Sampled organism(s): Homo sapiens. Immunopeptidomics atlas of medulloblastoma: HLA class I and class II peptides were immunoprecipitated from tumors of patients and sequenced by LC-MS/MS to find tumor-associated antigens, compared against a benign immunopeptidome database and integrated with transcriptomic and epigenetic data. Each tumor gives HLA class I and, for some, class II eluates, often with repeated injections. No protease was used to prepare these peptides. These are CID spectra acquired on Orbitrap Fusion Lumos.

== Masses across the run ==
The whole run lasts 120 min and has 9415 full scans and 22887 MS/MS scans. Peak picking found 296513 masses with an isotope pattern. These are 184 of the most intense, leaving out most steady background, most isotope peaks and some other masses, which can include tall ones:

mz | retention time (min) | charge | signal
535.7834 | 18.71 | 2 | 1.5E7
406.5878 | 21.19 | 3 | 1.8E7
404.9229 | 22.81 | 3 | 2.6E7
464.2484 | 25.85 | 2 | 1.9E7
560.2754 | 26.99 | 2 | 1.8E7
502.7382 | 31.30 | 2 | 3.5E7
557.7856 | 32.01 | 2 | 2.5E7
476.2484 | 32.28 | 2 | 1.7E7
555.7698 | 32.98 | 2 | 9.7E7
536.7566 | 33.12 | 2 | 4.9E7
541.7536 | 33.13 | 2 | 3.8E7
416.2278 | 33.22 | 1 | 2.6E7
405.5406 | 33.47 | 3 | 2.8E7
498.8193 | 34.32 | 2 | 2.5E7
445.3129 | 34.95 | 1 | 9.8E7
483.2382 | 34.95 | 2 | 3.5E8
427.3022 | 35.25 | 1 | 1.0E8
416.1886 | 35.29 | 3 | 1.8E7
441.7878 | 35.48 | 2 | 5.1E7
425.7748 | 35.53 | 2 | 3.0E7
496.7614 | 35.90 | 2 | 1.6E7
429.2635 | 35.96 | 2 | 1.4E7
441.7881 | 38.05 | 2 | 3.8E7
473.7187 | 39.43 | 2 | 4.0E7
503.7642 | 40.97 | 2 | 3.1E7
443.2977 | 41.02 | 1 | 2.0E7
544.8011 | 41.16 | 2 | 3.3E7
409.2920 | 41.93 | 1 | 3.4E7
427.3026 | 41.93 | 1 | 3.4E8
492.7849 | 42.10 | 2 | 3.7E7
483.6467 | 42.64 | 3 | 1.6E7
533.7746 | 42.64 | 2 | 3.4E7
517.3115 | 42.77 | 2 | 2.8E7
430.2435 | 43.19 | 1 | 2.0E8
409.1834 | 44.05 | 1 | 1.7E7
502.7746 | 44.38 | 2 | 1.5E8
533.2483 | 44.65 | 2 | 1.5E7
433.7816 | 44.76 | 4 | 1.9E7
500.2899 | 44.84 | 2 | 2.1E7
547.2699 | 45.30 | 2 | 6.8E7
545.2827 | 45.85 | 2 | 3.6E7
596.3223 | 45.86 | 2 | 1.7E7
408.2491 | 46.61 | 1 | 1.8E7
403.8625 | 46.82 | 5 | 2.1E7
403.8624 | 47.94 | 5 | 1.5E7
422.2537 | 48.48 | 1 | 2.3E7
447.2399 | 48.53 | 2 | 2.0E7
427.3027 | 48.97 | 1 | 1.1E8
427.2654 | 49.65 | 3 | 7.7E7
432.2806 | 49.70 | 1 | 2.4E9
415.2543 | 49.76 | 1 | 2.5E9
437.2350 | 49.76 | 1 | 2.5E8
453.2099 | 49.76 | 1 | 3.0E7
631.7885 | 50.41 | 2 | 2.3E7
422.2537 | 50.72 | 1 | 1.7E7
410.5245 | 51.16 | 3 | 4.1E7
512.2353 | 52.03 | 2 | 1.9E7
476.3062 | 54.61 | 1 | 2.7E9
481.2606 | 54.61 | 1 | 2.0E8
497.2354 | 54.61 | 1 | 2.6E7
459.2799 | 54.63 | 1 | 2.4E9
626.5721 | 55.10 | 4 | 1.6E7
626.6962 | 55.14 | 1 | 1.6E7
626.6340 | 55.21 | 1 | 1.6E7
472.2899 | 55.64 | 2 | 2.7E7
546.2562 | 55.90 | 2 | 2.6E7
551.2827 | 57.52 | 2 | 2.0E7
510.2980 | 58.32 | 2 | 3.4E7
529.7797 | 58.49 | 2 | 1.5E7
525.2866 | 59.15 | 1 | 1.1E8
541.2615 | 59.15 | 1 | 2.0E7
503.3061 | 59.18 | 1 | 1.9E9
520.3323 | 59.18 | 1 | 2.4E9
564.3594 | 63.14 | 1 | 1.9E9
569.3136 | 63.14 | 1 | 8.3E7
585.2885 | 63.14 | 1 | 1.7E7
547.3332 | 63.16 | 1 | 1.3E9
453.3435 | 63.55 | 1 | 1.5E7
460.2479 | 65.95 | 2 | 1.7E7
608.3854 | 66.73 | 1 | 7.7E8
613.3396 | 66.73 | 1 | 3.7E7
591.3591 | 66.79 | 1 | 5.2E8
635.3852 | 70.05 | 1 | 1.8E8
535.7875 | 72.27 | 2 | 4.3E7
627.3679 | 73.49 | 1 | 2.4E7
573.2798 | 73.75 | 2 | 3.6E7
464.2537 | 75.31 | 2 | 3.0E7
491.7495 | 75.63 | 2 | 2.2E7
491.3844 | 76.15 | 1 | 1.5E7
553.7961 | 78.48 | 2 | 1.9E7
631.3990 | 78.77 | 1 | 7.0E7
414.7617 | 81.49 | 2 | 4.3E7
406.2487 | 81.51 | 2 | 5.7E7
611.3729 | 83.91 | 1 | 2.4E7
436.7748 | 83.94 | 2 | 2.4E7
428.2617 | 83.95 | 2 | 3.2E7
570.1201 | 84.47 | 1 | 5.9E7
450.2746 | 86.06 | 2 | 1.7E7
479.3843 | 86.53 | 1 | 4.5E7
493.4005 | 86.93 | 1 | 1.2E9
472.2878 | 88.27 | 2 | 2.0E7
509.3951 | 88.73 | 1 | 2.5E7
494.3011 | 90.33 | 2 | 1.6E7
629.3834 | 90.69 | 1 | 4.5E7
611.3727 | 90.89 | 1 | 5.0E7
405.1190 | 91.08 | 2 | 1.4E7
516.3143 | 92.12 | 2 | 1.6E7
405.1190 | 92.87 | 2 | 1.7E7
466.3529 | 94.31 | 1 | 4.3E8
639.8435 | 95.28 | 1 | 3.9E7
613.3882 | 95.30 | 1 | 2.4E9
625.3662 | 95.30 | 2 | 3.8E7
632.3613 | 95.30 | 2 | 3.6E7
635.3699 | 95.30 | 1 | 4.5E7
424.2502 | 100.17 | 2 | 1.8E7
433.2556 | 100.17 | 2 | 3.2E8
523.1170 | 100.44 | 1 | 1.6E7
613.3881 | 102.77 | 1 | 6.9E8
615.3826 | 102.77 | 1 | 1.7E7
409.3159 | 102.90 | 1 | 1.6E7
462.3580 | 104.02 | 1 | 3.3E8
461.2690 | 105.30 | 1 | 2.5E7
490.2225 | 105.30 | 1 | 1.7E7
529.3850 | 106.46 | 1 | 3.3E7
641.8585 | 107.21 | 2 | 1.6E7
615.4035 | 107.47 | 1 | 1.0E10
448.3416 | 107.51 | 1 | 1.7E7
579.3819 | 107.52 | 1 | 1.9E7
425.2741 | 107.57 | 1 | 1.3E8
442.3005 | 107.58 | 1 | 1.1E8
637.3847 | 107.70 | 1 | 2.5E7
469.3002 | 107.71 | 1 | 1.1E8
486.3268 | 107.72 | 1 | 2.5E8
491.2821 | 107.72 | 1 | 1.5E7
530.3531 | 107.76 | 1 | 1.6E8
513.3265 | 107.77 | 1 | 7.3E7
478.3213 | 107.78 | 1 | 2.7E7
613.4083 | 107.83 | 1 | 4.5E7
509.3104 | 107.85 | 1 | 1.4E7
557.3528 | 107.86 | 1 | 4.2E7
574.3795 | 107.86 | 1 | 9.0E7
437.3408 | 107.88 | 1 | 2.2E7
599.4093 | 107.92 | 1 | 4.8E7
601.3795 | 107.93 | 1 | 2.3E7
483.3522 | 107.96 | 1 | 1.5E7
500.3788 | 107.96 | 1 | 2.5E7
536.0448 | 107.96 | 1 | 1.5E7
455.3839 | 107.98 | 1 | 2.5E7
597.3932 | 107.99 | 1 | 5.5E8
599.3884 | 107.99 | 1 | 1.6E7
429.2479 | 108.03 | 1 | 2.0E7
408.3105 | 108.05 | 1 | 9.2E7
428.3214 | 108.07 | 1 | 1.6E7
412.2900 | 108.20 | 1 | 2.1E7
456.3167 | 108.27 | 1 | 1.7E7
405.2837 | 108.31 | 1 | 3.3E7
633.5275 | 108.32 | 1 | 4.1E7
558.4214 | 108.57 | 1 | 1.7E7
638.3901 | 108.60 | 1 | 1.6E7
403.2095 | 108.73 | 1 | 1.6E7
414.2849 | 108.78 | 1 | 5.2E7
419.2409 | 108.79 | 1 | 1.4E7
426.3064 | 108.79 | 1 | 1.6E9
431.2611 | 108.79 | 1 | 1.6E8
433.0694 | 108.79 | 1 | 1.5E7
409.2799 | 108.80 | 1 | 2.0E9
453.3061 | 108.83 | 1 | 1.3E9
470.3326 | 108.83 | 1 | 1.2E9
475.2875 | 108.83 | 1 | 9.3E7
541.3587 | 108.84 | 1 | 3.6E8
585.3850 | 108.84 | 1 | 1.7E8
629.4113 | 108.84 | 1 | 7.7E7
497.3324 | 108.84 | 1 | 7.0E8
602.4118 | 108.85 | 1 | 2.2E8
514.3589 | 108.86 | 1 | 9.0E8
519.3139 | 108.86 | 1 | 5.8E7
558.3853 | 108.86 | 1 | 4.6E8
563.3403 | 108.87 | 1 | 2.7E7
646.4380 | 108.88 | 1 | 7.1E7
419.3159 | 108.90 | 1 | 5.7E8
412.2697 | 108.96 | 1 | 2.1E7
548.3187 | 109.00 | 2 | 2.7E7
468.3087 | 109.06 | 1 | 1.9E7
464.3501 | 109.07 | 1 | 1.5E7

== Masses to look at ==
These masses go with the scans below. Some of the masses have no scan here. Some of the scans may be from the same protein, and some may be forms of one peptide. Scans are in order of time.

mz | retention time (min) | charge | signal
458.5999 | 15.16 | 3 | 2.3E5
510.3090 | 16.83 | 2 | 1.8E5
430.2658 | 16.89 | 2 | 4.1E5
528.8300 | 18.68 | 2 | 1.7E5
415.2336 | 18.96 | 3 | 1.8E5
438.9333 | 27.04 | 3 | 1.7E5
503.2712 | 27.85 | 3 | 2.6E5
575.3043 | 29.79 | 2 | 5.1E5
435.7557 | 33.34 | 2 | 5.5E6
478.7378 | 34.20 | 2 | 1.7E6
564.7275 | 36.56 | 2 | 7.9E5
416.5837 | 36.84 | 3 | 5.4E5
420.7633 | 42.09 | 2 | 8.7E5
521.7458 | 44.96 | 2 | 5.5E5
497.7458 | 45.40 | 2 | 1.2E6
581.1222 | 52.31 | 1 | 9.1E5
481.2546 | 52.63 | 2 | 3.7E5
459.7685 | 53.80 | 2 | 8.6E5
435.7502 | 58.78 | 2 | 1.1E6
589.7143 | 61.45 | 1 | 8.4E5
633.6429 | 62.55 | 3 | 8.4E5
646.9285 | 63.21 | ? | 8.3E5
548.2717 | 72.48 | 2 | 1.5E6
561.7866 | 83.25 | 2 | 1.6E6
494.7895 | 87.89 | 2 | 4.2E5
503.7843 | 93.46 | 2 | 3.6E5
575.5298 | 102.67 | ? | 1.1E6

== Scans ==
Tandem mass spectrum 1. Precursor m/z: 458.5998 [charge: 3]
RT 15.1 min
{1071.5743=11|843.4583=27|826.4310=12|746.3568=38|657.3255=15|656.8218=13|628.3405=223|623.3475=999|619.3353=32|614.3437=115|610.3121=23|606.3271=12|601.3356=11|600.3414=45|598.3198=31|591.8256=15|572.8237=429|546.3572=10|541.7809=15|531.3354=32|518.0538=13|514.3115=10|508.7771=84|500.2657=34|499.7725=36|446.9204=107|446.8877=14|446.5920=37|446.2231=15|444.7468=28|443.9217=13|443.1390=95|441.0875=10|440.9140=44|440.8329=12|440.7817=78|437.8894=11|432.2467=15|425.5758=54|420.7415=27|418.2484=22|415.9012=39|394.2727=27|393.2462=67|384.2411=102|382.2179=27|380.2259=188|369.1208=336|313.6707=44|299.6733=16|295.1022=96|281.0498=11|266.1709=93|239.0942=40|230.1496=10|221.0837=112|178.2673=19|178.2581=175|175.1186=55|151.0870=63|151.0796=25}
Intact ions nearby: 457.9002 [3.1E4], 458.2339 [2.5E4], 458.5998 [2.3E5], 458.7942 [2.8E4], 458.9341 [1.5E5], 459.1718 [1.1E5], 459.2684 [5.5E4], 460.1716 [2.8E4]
Explained peaks: 175.1186 [y1 +R], 418.2484 [y3 +SR], 531.3354 [y4 +I], 266.1709 [y4^2+], 380.2259 [y6^2+ +VE], 444.7468 [y7^2+ +E], 508.7771 [y8^2+ +Q], 572.8237 [y9^2+ +K], 382.2179 [y9^3+], 623.3475 [y10^2+ +T], 415.9012 [y10^3+], 230.1496 [b2 +KT], 843.4583 [b7], 600.3414 [b10^2+ +ISR], 514.3115 [y4-NH3], 499.7725 [y8-H2O^2+], 500.2657 [y8-NH3^2+], 614.3437 [y10-H2O^2+], 598.3198 [b5-NH3], 826.4310 [b7-NH3], 591.8256 [b10-NH3^2+]
What it could be:
1) KTKQEVEISRR | secure

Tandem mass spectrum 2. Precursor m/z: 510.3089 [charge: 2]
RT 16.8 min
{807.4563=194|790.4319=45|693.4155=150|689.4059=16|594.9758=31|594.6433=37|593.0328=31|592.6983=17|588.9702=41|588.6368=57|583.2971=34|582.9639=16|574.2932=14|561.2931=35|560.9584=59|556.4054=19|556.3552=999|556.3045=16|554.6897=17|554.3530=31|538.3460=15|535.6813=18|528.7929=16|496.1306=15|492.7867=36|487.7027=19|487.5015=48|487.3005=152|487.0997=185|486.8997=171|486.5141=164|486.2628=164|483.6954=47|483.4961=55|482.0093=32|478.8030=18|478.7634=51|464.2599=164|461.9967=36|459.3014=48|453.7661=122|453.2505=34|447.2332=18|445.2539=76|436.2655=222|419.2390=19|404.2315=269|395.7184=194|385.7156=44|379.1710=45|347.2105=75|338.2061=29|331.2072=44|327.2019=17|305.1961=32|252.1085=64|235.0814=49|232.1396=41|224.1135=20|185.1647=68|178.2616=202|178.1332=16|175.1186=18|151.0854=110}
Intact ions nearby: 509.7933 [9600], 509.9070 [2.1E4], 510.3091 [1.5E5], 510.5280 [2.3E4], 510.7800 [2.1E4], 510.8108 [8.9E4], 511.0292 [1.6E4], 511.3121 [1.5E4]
Explained peaks: 175.1186 [y1 +R], 232.1396 [y2 +G], 331.2072 [y3 +V], 459.3014 [y4 +K], 556.3552 [y5 +P], 693.4155 [y6 +H], 347.2105 [y6^2+], 807.4563 [y7 +N], 404.2315 [y7^2+], 453.7661 [y8^2+ +V], 327.2019 [b3 +IVN], 464.2599 [b4 +H], 689.4059 [b6 +PK], 790.4319 [y7-NH3], 395.7184 [y7-NH3^2+], 445.2539 [y8-NH3^2+], 447.2332 [b4-NH3], 185.1647 [a2], 436.2655 [a4], 224.1135 [int. NH-CO], 252.1085 [int. NH]
What it could be:
1) IVNHPKVGR | secure

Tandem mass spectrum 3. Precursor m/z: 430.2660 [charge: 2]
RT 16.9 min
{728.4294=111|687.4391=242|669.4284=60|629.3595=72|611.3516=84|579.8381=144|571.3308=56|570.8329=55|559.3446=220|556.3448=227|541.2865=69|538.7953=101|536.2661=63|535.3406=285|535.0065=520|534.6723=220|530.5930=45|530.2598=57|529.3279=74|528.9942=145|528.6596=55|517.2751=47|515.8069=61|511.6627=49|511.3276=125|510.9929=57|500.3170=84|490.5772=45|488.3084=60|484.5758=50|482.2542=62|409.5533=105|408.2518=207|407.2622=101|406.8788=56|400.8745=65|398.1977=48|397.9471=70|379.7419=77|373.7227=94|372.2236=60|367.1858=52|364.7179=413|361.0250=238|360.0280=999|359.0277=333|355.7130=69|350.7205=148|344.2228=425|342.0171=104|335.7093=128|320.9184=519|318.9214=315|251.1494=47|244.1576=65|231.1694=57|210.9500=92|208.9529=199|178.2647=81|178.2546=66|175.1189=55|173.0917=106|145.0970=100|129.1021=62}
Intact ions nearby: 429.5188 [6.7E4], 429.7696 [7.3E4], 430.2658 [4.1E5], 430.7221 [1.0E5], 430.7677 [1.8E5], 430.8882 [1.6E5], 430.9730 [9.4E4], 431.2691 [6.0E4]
Explained peaks: 231.1694 [y2 +VL], 488.3084 [y4 +KE], 559.3446 [y5 +A], 687.4391 [y6 +K], 344.2228 [y6^2+], 379.7419 [y7^2+ +A], 173.0917 [b2 +TA], 372.2236 [b4 +KA], 500.3170 [b5 +K], 629.3595 [b6 +E], 728.4294 [b7 +V], 364.7179 [b7^2+], 669.4284 [y6-H2O], 335.7093 [y6-NH3^2+], 611.3516 [b6-H2O], 355.7130 [b7-H2O^2+], 145.0970 [a2]
What it could be:
1) TAKAKEVL | secure

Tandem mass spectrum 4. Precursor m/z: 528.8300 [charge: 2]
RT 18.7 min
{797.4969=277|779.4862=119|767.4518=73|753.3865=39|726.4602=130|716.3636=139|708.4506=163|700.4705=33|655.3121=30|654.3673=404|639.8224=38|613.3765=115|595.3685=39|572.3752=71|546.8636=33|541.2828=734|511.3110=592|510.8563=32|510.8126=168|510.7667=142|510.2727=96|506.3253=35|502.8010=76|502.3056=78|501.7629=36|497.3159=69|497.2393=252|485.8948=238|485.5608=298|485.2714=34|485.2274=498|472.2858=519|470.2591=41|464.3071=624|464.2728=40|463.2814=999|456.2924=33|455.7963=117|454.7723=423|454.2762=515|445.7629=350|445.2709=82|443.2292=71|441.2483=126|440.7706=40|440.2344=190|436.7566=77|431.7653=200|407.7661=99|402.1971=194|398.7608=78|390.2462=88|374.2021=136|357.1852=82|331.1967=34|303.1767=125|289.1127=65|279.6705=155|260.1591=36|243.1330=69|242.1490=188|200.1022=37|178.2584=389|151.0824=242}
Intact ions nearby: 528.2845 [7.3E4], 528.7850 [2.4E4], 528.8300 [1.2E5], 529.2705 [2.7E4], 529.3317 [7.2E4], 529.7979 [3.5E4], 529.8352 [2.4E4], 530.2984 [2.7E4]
Explained peaks: 260.1591 [y2 +QI], 331.1967 [y3 +A], 572.3752 [y5 +KL], 700.4705 [y6 +K], 464.3071 [y8^2+ +AR], 357.1852 [b3 +EAR], 613.3765 [b5 +KK], 726.4602 [b6 +L], 797.4969 [b7 +A], 463.2814 [b8^2+ +Q], 242.1490 [y2-H2O], 243.1330 [y2-NH3], 455.7963 [y8-NH3^2+], 595.3685 [b5-H2O], 708.4506 [b6-H2O], 779.4862 [b7-H2O], 390.2462 [b7-H2O^2+], 454.2762 [b8-H2O^2+], 454.7723 [b8-NH3^2+]
What it could be:
1) EARKKLAQI | secure
Looks chimeric with: SSNLITHQR, charge 2, m/z 528.28; its peaks: 289.1127 [b3], 303.1767 [y2], 402.1971 [b4], 440.2344 [y3], 541.2828 [y4], 654.3673 [y5], 753.3865 [b7], 767.4518 [y6]

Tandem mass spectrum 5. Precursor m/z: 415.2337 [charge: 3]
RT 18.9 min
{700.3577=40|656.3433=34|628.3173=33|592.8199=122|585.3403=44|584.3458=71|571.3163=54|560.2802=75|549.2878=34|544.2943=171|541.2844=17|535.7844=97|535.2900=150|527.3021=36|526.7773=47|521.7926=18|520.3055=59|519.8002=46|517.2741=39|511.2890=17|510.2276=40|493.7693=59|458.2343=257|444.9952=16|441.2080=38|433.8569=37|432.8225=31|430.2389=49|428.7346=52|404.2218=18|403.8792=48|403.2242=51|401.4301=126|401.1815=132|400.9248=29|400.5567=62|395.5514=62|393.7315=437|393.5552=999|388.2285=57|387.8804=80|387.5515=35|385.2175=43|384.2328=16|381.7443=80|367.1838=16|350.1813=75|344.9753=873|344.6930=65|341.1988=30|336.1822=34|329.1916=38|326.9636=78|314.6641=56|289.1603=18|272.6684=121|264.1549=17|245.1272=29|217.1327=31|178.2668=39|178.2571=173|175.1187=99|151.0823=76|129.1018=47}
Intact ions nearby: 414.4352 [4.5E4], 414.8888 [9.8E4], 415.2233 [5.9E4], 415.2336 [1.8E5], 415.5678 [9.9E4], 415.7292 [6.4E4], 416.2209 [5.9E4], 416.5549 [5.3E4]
Explained peaks: 175.1187 [y1 +R], 289.1603 [y2 +N], 388.2285 [y3 +V], 272.6684 [y4^2+ +R], 393.7315 [y6^2+ +LE], 493.7693 [y8^2+ +AE], 544.2943 [y9^2+ +T], 329.1916 [b3 +RTA], 458.2343 [b4 +E], 571.3163 [b5 +L], 700.3577 [b6 +E], 428.7346 [b7^2+ +R], 535.2900 [b9^2+ +VN], 527.3021 [y4-NH3], 264.1549 [y4-NH3^2+], 656.3433 [y5-NH3], 385.2175 [y6-NH3^2+], 535.7844 [y9-NH3^2+], 441.2080 [b4-NH3], 526.7773 [b9-NH3^2+], 430.2389 [a4]
What it could be:
1) RTAELERVNR | secure

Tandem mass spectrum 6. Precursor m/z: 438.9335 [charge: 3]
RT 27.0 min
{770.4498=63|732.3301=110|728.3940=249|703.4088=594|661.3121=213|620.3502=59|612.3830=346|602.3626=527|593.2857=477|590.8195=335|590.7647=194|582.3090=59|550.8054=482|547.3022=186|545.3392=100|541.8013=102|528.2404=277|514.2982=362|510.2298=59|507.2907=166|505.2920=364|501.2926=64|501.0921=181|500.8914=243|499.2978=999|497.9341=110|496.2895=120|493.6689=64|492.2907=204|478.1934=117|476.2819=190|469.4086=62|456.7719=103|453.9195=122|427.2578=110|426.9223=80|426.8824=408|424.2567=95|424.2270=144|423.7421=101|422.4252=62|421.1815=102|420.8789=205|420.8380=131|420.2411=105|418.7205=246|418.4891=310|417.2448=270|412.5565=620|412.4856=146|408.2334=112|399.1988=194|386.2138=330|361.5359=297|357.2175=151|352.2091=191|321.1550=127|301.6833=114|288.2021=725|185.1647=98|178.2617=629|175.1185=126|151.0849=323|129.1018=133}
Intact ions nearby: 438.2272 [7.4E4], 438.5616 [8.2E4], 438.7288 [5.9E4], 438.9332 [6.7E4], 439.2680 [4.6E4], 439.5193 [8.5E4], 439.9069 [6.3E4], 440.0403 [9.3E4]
Explained peaks: 175.1185 [y1 +R], 288.2021 [y2 +L], 417.2448 [y3 +E], 545.3392 [y4 +K], 602.3626 [y5 +G], 301.6833 [y5^2+], 703.4088 [y6 +T], 352.2091 [y6^2+], 386.2138 [b3 +RTQ], 499.2978 [b4 +I], 612.3830 [b5 +L], 357.2175 [b6^2+ +T], 770.4498 [b7 +G], 514.2982 [b9^2+ +KE], 505.2920 [b9-H2O^2+]
What it could be:
1) RTQILTGKELR | secure

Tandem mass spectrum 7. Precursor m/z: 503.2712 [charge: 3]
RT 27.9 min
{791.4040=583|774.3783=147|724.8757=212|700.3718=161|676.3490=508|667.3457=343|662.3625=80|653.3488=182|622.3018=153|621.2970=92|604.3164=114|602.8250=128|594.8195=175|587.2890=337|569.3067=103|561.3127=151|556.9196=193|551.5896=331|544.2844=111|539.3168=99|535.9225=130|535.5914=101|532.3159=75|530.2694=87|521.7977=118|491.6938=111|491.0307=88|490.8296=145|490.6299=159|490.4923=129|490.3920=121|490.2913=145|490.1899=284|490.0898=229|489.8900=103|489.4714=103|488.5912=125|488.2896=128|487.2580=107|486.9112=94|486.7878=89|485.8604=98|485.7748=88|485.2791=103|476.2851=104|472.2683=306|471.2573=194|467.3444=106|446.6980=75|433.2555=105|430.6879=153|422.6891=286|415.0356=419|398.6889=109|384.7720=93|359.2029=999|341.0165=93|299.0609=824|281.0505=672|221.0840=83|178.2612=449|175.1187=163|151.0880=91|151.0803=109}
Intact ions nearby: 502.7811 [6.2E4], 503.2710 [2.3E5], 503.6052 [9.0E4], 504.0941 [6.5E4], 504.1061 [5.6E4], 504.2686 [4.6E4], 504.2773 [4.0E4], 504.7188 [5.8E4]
Explained peaks: 175.1187 [y1 +R], 604.3164 [y5], 359.2029 [y6^2+ +L], 594.8195 [y10^2+], 676.3490 [y11^2+ +Y], 433.2555 [b3 +RYI], 561.3127 [b4 +Q], 662.3625 [b5 +T], 791.4040 [b6 +E], 602.8250 [b10^2+], 667.3457 [b11^2+ +E], 530.2694 [y4-NH3], 587.2890 [y5-NH3], 700.3718 [y6-NH3], 544.2844 [b4-NH3], 774.3783 [b6-NH3]
What it could be:
1) RYIQTELGSRER | secure

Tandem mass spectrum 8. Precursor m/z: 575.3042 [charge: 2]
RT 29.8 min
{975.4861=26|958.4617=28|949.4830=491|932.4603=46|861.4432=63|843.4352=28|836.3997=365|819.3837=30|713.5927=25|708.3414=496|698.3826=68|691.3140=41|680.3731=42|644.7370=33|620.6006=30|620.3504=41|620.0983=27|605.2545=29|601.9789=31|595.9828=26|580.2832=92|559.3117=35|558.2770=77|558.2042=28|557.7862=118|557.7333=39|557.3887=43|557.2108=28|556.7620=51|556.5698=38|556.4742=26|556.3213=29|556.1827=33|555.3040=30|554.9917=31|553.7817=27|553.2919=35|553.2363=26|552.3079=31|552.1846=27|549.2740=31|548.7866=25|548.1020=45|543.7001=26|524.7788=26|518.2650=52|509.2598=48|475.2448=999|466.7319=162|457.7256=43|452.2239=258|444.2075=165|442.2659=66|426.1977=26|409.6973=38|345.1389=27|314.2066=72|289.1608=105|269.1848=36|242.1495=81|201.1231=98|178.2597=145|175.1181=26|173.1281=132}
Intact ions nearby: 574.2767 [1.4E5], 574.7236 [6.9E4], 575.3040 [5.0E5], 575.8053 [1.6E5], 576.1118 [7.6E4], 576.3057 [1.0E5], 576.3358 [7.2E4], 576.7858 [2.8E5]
Explained peaks: 175.1181 [y1 +R], 289.1608 [y2 +N], 452.2239 [y3 +Y], 580.2832 [y4 +Q], 708.3414 [y5 +Q], 836.3997 [y6 +Q], 949.4830 [y7 +L], 475.2448 [y7^2+], 524.7788 [y8^2+ +V], 201.1231 [b2 +TV], 314.2066 [b3 +L], 442.2659 [b4 +Q], 698.3826 [b6 +QQ], 861.4432 [b7 +Y], 975.4861 [b8 +N], 691.3140 [y5-NH3], 932.4603 [y7-NH3], 466.7319 [y7-NH3^2+], 552.3079 [b5-H2O], 553.2919 [b5-NH3], 680.3731 [b6-H2O], 843.4352 [b7-H2O], 958.4617 [b8-NH3], 173.1281 [a2], 242.1495 [int. LQ]
What it could be:
1) TVLQQQYNR | secure

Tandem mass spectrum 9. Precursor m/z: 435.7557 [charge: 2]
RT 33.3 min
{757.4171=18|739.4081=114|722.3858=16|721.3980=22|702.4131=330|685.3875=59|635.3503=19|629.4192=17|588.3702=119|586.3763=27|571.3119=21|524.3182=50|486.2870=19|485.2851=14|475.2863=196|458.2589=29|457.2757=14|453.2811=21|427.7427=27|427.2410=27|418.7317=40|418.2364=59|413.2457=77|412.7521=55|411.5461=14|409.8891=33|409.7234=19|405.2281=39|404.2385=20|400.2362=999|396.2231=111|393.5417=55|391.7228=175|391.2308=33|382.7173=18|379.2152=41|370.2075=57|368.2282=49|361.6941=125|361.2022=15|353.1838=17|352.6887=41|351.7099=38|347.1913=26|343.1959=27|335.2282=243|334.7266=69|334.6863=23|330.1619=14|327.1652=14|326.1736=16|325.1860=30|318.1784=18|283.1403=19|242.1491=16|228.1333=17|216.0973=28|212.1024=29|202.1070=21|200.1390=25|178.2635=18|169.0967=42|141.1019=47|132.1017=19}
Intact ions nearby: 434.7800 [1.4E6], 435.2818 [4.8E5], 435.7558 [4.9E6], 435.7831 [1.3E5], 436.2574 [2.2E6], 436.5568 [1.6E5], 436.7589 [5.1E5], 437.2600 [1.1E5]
Explained peaks: 132.1017 [y1 +L], 347.1913 [y3 +SQ], 475.2863 [y4 +K], 588.3702 [y5 +L], 702.4131 [y6 +N], 351.7099 [y6^2+], 400.2362 [y7^2+ +P], 169.0967 [b2 +AP], 283.1403 [b3 +N], 396.2231 [b4 +L], 524.3182 [b5 +K], 739.4081 [b7 +SQ], 370.2075 [b7^2+], 242.1491 [y2-H2O], 330.1619 [y3-NH3], 457.2757 [y4-H2O], 458.2589 [y4-NH3], 685.3875 [y6-NH3], 343.1959 [y6-NH3^2+], 391.2308 [y7-H2O^2+], 391.7228 [y7-NH3^2+], 721.3980 [b7-H2O], 722.3858 [b7-NH3], 361.2022 [b7-H2O^2+], 361.6941 [b7-NH3^2+], 141.1019 [a2], 368.2282 [a4], 427.2410 [precursor-NH3^2+], 200.1390 [int. NL-CO], 212.1024 [int. PN], 216.0973 [int. SQ], 228.1333 [int. NL], 325.1860 [int. PNL], 453.2811 [int. PNLK], 427.7427 [precursor-NH3^2+ 13C]
What it could be:
1) APNLKSQL | secure

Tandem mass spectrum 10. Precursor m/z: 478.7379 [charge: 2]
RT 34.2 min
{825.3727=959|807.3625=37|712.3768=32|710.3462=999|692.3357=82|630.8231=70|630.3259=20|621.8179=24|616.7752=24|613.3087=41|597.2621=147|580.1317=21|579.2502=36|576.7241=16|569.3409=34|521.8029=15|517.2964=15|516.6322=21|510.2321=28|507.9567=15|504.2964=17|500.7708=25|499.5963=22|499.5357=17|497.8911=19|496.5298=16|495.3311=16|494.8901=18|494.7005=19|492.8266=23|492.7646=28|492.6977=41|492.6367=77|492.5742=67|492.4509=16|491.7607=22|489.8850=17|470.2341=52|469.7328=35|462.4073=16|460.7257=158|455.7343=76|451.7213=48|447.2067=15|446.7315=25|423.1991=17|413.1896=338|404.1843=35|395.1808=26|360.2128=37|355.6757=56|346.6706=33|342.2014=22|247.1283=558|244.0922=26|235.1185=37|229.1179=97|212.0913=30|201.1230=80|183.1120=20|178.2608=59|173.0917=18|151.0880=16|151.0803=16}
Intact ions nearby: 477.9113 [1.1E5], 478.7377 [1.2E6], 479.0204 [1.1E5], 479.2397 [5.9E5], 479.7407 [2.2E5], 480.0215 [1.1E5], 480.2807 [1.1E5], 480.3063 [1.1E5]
Explained peaks: 247.1283 [y2 +DL], 360.2128 [y3 +I], 235.1185 [b2 +HP], 423.1991 [b4 +TS], 510.2321 [b5 +S], 597.2621 [b6 +S], 710.3462 [b7 +I], 355.6757 [b7^2+], 825.3727 [b8 +D], 413.1896 [b8^2+], 229.1179 [y2-H2O], 342.2014 [y3-H2O], 579.2502 [b6-H2O], 692.3357 [b7-H2O], 346.6706 [b7-H2O^2+], 807.3625 [b8-H2O], 404.1843 [b8-H2O^2+], 469.7328 [precursor-H2O^2+], 183.1120 [int. SI-H2O], 201.1230 [int. SI]
What it could be:
1) HPTSSSIDL | secure

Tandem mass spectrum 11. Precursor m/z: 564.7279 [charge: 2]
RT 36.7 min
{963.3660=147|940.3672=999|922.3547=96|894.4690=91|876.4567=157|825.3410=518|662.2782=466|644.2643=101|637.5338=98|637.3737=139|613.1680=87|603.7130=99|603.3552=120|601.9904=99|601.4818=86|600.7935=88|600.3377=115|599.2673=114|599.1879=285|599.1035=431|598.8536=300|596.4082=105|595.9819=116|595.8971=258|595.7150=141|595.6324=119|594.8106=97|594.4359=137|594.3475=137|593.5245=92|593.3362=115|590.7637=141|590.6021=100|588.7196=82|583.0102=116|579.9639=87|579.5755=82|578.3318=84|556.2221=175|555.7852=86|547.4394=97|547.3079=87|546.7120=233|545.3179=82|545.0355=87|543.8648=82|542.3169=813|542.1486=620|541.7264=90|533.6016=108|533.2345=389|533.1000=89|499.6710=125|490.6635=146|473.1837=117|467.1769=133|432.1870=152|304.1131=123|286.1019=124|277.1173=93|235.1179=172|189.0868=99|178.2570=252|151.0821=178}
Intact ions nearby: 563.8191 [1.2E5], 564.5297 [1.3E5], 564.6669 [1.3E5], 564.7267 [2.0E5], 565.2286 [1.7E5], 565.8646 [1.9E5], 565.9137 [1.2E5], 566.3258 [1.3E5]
Explained peaks: 432.1870 [y3 +HEF], 533.2345 [y4 +T], 662.2782 [y5 +E], 825.3410 [y6 +Y], 940.3672 [y7 +D], 189.0868 [b2 +ST], 304.1131 [b3 +D], 467.1769 [b4 +Y], 963.3660 [b8], 277.1173 [y2-H2O], 644.2643 [y5-H2O], 922.3547 [y7-H2O], 286.1019 [b3-H2O], 473.1837 [b8-H2O^2+]
What it could be:
1) STDYETHEF | secure

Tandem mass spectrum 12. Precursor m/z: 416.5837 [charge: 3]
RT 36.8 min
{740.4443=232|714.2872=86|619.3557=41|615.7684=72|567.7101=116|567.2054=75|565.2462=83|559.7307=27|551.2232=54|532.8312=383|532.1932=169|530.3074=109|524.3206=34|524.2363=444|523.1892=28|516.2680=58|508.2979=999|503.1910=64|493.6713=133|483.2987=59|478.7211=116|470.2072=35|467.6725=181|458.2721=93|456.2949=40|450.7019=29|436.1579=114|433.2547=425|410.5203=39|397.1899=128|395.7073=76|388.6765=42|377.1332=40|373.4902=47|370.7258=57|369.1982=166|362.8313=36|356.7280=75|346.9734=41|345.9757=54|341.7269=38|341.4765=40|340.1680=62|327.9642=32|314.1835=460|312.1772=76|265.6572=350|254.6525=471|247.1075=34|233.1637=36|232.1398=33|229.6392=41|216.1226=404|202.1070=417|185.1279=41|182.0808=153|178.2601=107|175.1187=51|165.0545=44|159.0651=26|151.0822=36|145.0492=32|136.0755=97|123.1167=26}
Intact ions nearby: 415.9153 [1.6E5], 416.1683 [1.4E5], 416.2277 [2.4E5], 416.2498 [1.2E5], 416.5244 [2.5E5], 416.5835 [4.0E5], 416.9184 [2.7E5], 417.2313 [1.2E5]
Explained peaks: 175.1187 [y1 +R], 312.1772 [y2 +H], 508.2979 [y4 +PV], 254.6525 [y4^2+], 433.2547 [b3 +RYI], 530.3074 [b4 +P], 265.6572 [b4^2+], 314.1835 [b5^2+ +P], 740.4443 [b6 +I], 370.7258 [b6^2+], 136.0755 [imm Y]
What it could be:
1) RYIPPIPVHR | secure

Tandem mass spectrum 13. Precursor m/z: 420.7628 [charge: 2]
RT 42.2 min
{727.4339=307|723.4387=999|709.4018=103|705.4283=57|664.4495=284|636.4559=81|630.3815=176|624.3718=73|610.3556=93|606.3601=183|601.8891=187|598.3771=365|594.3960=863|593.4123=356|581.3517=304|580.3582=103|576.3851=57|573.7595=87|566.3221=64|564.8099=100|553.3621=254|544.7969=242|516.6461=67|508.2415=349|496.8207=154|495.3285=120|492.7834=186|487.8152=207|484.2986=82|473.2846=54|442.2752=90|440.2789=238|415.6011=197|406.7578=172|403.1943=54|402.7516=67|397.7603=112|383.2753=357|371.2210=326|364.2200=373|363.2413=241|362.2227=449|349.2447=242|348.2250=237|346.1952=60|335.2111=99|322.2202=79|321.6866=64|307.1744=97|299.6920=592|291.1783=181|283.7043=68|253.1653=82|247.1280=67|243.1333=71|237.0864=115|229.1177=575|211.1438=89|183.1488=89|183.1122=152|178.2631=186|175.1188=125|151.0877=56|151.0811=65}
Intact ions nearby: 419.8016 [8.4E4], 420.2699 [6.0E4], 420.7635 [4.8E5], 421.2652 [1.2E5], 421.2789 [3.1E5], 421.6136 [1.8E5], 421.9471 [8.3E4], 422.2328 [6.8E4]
Explained peaks: 247.1280 [y2 +EV], 346.1952 [y3 +V], 630.3815 [y6 +KGV], 727.4339 [y7 +P], 364.2200 [y7^2+], 211.1438 [b2 +LP], 495.3285 [b5 +KGV], 594.3960 [b6 +V], 723.4387 [b7 +E], 362.2227 [b7^2+], 229.1177 [y2-H2O], 576.3851 [b6-H2O], 705.4283 [b7-H2O], 183.1488 [a2], 610.3556 [int. PKGVVE]
What it could be:
1) LPKGVVEV | probable
Looks chimeric with: RLLPLAPGRLR, charge 3, m/z 421.28; its peaks: 175.1188 [y1], 383.2753 [b3], 593.4123 [b5], 598.3771 [y5], 664.4495 [b6]

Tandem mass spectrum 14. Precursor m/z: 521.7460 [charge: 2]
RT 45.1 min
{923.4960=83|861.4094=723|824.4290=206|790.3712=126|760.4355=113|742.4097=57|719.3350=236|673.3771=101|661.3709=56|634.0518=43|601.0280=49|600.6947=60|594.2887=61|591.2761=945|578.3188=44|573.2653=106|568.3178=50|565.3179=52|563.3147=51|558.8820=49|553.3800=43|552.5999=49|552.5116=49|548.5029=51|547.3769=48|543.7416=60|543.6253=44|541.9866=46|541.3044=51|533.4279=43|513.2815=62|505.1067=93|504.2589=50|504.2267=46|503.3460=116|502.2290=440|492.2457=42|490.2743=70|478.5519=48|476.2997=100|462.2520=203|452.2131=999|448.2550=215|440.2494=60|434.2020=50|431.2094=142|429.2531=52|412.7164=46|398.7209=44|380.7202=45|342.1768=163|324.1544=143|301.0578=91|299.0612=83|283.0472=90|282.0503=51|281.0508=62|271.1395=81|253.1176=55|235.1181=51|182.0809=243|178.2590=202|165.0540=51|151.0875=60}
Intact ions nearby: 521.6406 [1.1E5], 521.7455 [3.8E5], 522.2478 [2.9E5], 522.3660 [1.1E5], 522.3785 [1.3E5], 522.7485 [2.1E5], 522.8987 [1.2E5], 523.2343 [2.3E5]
Explained peaks: 182.0809 [y1 +Y], 253.1176 [y2 +A], 324.1544 [y3 +A], 452.2131 [y4 +Q], 594.2887 [y6 +AA], 591.2761 [b6], 719.3350 [b7 +Q], 790.3712 [b8 +A], 861.4094 [b9 +A], 434.2020 [y4-H2O], 502.2290 [b5-H2O], 573.2653 [b6-H2O], 271.1395 [int. AAQ], 342.1768 [int. AAAQ]
What it could be:
1) FTEAAAQAAY | secure

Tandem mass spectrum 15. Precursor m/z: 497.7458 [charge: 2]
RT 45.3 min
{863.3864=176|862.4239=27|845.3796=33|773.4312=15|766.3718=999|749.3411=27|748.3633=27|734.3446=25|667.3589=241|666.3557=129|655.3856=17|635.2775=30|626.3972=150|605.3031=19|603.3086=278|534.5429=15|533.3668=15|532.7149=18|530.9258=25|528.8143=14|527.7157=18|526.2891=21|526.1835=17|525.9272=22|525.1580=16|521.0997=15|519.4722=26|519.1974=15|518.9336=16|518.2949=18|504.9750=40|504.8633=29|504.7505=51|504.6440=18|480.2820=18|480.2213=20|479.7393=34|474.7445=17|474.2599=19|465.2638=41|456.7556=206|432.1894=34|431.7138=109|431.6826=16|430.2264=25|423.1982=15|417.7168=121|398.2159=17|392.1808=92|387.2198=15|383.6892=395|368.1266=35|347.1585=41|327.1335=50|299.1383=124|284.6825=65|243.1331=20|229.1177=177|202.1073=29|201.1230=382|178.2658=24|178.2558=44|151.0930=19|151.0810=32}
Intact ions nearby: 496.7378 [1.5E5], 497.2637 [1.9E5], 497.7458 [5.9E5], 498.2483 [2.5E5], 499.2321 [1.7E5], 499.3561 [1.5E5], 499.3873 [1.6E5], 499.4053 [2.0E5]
Explained peaks: 603.3086 [y5], 766.3718 [y6 +Y], 383.6892 [y6^2+], 229.1177 [b2 +DI], 392.1808 [b3 +Y], 605.3031 [b5 +GR], 734.3446 [b6 +E], 863.3864 [b7 +E], 243.1331 [y2-H2O], 748.3633 [y6-H2O], 749.3411 [y6-NH3], 862.4239 [y7-NH3], 431.7138 [y7-NH3^2+], 845.3796 [b7-H2O], 201.1230 [a2]
What it could be:
1) DIYGREEL | secure

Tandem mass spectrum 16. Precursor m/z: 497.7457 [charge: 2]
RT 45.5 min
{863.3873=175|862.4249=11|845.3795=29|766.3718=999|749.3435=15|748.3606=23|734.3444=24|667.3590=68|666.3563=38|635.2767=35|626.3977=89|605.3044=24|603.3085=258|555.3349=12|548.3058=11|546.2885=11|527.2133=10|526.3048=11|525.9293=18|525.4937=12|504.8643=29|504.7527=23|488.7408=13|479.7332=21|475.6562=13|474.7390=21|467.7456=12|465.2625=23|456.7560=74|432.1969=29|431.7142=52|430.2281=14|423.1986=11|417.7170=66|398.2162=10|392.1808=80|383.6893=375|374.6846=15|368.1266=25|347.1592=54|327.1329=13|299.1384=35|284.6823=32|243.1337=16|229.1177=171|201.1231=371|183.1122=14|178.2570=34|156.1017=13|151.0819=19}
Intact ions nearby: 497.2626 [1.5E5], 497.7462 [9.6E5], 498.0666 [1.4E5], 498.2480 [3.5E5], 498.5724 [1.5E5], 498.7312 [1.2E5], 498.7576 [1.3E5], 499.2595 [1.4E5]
Same precursor as scan 15 and at about the same time. Shared peaks include that scan's b2, b3, b5, b6, b7, y5, y6 and y6^2+.
Explained peaks: 546.2885 [y4], 603.3085 [y5 +G], 766.3718 [y6 +Y], 383.6893 [y6^2+], 229.1177 [b2 +DI], 392.1808 [b3 +Y], 605.3044 [b5 +GR], 734.3444 [b6 +E], 863.3873 [b7 +E], 432.1969 [b7^2+], 243.1337 [y2-H2O], 748.3606 [y6-H2O], 749.3435 [y6-NH3], 374.6846 [y6-H2O^2+], 862.4249 [y7-NH3], 431.7142 [y7-NH3^2+], 845.3795 [b7-H2O], 201.1231 [a2], 488.7408 [precursor-H2O^2+]
What it could be:
1) DIYGREEL | secure

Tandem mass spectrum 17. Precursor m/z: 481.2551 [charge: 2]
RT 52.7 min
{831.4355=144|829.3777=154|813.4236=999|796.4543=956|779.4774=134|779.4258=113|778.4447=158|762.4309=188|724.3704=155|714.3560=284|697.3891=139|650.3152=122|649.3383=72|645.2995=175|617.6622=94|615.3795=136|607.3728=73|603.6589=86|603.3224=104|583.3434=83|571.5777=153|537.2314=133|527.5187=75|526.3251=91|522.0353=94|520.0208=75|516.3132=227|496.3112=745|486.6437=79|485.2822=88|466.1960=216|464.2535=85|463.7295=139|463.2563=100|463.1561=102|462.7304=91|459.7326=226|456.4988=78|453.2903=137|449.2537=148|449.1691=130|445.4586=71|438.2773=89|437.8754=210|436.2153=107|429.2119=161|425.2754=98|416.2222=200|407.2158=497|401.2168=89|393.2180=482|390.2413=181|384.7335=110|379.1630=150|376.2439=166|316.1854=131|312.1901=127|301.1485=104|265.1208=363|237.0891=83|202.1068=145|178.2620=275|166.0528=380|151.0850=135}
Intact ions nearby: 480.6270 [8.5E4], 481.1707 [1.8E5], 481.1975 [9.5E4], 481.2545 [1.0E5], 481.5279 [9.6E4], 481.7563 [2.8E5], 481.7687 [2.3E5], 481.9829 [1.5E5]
Explained peaks: 166.0528 [y1 +M[+15.9949]], 265.1208 [y2 +V], 379.1630 [y3 +N], 466.1960 [y4 +S], 537.2314 [y5 +A], 650.3152 [y6 +L], 312.1901 [b3 +LPT], 425.2754 [b4 +L], 496.3112 [b5 +A], 583.3434 [b6 +S], 697.3891 [b7 +N], 796.4543 [b8 +V], 449.1691 [y4-NH3], 778.4447 [b8-H2O], 779.4258 [b8-NH3], 449.2537 [precursor-CH4SO^2+], 301.1485 [int. SNV]
What it could be:
1) LPTLASNVM[+15.9949] | secure

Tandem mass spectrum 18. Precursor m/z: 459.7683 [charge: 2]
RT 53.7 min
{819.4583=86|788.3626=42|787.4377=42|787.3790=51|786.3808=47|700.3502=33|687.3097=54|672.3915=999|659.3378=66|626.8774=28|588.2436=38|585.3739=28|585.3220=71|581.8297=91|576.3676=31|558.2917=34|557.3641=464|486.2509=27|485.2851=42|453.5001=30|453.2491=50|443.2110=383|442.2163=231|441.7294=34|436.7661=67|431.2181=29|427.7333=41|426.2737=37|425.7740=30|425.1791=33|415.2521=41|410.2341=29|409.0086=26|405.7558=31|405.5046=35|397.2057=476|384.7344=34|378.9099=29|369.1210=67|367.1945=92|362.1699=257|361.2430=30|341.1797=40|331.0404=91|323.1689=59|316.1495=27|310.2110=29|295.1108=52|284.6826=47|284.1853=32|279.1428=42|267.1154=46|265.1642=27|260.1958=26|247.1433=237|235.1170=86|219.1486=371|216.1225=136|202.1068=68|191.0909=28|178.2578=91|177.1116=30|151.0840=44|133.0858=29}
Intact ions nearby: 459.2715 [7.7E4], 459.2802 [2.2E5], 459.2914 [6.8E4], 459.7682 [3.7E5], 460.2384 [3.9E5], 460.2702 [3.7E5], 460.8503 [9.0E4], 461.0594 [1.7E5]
Explained peaks: 260.1958 [y2 +KL], 361.2430 [y3 +T], 557.3641 [y5 +PV], 672.3915 [y6 +D], 819.4583 [y7 +F], 410.2341 [y7^2+], 247.1433 [b2 +VF], 362.1699 [b3 +D], 558.2917 [b5 +PV], 659.3378 [b6 +T], 787.4377 [b7 +K], 219.1486 [a2]
What it could be:
1) VFDPVTKL | secure

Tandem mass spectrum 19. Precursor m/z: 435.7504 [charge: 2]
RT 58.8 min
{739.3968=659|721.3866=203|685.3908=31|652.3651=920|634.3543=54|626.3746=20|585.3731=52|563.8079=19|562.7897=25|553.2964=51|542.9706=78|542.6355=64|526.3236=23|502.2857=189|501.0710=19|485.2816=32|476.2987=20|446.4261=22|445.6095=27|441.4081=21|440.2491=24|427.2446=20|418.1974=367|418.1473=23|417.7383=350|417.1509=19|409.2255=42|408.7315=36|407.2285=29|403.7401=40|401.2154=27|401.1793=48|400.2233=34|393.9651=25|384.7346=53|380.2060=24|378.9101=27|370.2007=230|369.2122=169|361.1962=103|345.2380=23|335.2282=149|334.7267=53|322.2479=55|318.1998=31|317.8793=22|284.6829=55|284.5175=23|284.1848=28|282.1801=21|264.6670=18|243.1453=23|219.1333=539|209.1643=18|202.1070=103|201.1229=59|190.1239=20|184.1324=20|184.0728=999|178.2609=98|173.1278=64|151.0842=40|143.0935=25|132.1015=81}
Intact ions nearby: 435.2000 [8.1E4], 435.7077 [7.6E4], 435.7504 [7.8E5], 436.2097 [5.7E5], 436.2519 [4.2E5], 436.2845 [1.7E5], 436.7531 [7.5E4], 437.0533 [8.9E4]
Explained peaks: 132.1015 [y1 +L], 219.1333 [y2 +S], 318.1998 [y3 +V], 502.2857 [y5 +PS], 282.1801 [b3 +LPA], 369.2122 [b4 +S], 553.2964 [b6 +PS], 652.3651 [b7 +V], 739.3968 [b8 +S], 201.1229 [y2-H2O], 634.3543 [b7-H2O], 721.3866 [b8-H2O]
What it could be:
1) LPASPSVSL | secure

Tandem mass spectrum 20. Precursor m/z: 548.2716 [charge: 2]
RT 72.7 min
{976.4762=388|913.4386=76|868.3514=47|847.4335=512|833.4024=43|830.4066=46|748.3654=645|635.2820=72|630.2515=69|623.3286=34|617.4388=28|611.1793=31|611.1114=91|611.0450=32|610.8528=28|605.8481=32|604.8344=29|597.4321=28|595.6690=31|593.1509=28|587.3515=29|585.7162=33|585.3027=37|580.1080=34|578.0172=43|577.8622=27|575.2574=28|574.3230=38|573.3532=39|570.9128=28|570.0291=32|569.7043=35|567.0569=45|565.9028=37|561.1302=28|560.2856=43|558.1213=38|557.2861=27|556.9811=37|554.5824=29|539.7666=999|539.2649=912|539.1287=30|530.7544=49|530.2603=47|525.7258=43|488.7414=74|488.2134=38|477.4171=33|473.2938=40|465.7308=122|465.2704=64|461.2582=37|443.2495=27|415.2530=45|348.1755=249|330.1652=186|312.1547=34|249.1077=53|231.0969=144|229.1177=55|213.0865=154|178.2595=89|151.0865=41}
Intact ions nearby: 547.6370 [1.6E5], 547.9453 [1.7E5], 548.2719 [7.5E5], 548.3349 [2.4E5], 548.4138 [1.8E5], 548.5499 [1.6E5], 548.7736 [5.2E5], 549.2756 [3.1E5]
Explained peaks: 249.1077 [y2 +ET], 348.1755 [y3 +V], 461.2582 [y4 +I], 488.2134 [b4], 635.2820 [b5 +F], 748.3654 [b6 +I], 847.4335 [b7 +V], 976.4762 [b8 +E], 231.0969 [y2-H2O], 330.1652 [y3-H2O], 443.2495 [y4-H2O], 833.4024 [y7-H2O], 830.4066 [b7-NH3], 539.2649 [precursor-H2O^2+], 229.1177 [int. VE], 539.7666 [precursor-H2O^2+ 13C]
What it could be:
1) FPNEFIVET | secure

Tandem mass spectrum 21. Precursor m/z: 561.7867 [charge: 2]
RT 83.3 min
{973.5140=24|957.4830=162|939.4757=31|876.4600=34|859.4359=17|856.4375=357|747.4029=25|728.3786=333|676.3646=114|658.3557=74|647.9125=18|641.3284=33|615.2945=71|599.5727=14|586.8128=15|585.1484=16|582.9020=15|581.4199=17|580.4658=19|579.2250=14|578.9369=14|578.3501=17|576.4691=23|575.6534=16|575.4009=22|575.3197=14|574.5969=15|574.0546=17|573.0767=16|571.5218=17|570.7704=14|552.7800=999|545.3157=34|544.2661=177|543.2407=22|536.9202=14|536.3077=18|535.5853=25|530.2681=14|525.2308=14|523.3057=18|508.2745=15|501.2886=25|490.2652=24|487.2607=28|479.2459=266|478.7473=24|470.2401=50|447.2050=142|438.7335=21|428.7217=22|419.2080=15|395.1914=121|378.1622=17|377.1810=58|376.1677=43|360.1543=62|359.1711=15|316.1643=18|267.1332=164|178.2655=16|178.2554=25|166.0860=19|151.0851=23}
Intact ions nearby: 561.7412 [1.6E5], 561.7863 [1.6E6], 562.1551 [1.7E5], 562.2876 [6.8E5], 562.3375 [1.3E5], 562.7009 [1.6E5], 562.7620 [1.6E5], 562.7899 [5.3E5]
Explained peaks: 166.0860 [y1 +F], 267.1332 [y2 +T], 395.1914 [y3 +Q], 508.2745 [y4 +I], 676.3646 [y6 +PA], 747.4029 [y7 +A], 376.1677 [b3 +MPF], 447.2050 [b4 +A], 615.2945 [b6 +PA], 728.3786 [b7 +I], 856.4375 [b8 +Q], 957.4830 [b9 +T], 377.1810 [y3-H2O], 378.1622 [y3-NH3], 490.2652 [y4-H2O], 658.3557 [y6-H2O], 876.4600 [y8-H2O], 973.5140 [y9-H2O], 939.4757 [b9-H2O], 419.2080 [a4], 552.7800 [precursor-H2O^2+], 316.1643 [int. PFA]
What it could be:
1) MPFAPAIQTF | secure

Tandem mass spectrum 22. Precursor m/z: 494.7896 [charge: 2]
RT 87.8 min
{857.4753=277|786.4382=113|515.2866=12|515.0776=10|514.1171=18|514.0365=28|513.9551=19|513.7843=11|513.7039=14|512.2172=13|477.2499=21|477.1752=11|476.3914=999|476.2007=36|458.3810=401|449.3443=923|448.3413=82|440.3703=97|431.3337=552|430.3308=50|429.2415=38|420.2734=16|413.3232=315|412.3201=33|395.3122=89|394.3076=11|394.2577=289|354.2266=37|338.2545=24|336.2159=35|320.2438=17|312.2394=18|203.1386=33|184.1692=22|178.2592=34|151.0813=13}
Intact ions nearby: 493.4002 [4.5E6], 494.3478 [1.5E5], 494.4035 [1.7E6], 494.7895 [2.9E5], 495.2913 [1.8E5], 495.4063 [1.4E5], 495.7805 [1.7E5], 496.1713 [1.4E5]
Explained peaks: 203.1386 [y2 +AL], 786.4382 [b7], 857.4753 [b8 +A]
What it could be:
1) IPIFTDVAL | outside chance

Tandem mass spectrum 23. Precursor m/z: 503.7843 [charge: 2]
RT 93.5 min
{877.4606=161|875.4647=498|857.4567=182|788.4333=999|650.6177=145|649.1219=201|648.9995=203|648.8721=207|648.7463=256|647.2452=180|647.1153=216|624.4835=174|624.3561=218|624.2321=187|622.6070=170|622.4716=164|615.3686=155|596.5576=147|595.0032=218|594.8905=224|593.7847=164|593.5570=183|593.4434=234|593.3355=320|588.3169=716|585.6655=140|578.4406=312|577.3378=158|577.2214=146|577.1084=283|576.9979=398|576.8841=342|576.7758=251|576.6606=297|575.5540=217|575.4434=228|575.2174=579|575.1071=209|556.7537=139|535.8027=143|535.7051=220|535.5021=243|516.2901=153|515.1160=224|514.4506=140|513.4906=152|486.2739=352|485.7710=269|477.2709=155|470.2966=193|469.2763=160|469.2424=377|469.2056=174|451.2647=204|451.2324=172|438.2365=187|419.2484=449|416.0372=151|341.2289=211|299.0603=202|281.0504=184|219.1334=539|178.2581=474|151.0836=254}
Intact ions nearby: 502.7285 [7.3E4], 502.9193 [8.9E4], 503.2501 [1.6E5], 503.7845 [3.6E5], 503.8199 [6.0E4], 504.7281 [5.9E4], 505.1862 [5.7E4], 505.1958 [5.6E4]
Explained peaks: 219.1334 [y2 +SL], 419.2484 [y4 +TV], 615.3686 [y6 +PV], 588.3169 [b5], 788.4333 [b7 +TV], 875.4647 [b8 +S], 857.4567 [b8-H2O]
What it could be:
1) FPFPVTVSL | probable

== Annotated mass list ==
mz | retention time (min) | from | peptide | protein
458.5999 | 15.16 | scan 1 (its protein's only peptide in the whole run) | KTKQEVEISRR | USP10 (rests on one peptide)
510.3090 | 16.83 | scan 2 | IVNHPKVGR | ADAR
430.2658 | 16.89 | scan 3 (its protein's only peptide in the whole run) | TAKAKEVL | INPP4B (rests on one peptide)
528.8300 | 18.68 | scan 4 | EARKKLAQI | TLN1 (or a close relative)
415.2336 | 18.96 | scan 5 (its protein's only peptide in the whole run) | RTAELERVNR | CCDC81 (rests on one peptide)
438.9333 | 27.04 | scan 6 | RTQILTGKELR | ITM2A
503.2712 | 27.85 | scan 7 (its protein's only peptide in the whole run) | RYIQTELGSRER | CHPF2 (rests on one peptide)
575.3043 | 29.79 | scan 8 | TVLQQQYNR | TLN1
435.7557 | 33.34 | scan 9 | APNLKSQL | TLN1
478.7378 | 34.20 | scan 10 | HPTSSSIDL | MTMR3
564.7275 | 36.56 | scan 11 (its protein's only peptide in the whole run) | STDYETHEF | SGCB (rests on one peptide)
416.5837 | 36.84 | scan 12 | RYIPPIPVHR | GTF3C1
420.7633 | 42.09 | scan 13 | LPKGVVEV | SERPINH1
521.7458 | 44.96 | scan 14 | FTEAAAQAAY | TLN1
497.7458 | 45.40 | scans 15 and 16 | DIYGREEL | SERPINH1
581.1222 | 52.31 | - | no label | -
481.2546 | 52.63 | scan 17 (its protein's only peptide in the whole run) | LPTLASNVM[+15.9949] | NCKAP1 (rests on one peptide)
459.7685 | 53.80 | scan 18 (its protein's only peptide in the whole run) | VFDPVTKL | IVNS1ABP (rests on one peptide)
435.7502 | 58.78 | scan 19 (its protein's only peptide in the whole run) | LPASPSVSL | ENC1 (rests on one peptide)
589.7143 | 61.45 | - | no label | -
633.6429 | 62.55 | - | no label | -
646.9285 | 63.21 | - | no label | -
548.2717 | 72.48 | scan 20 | FPNEFIVET | ITM2A
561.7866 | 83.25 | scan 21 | MPFAPAIQTF | UBA7
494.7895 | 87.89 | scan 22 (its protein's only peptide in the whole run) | IPIFTDVAL (only a guess) | GTF3C4, if the peptide is right (rests on one peptide)
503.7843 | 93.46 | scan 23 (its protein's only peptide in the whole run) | FPFPVTVSL | SLC35E1 (rests on one peptide)
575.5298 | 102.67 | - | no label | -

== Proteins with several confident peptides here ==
- Scans 4, 8, 9 and 14: 4 peptides of Talin-1 (TLN1, Q9Y490). These scans cover residues 430-438, 1328-1335, 1436-1445 and 2517-2525 of its 2541 residues. 1 of the peptides could also come from a close relative.
- Scans 6 and 20: 2 peptides of Integral membrane protein 2A (ITM2A, O43736). These scans cover residues 30-40 and 250-258 of its 263 residues.
- Scans 13, 15 and 16: 2 peptides of Serpin H1 (SERPINH1, P50454). These scans cover residues 306-313 and 369-376 of its 418 residues.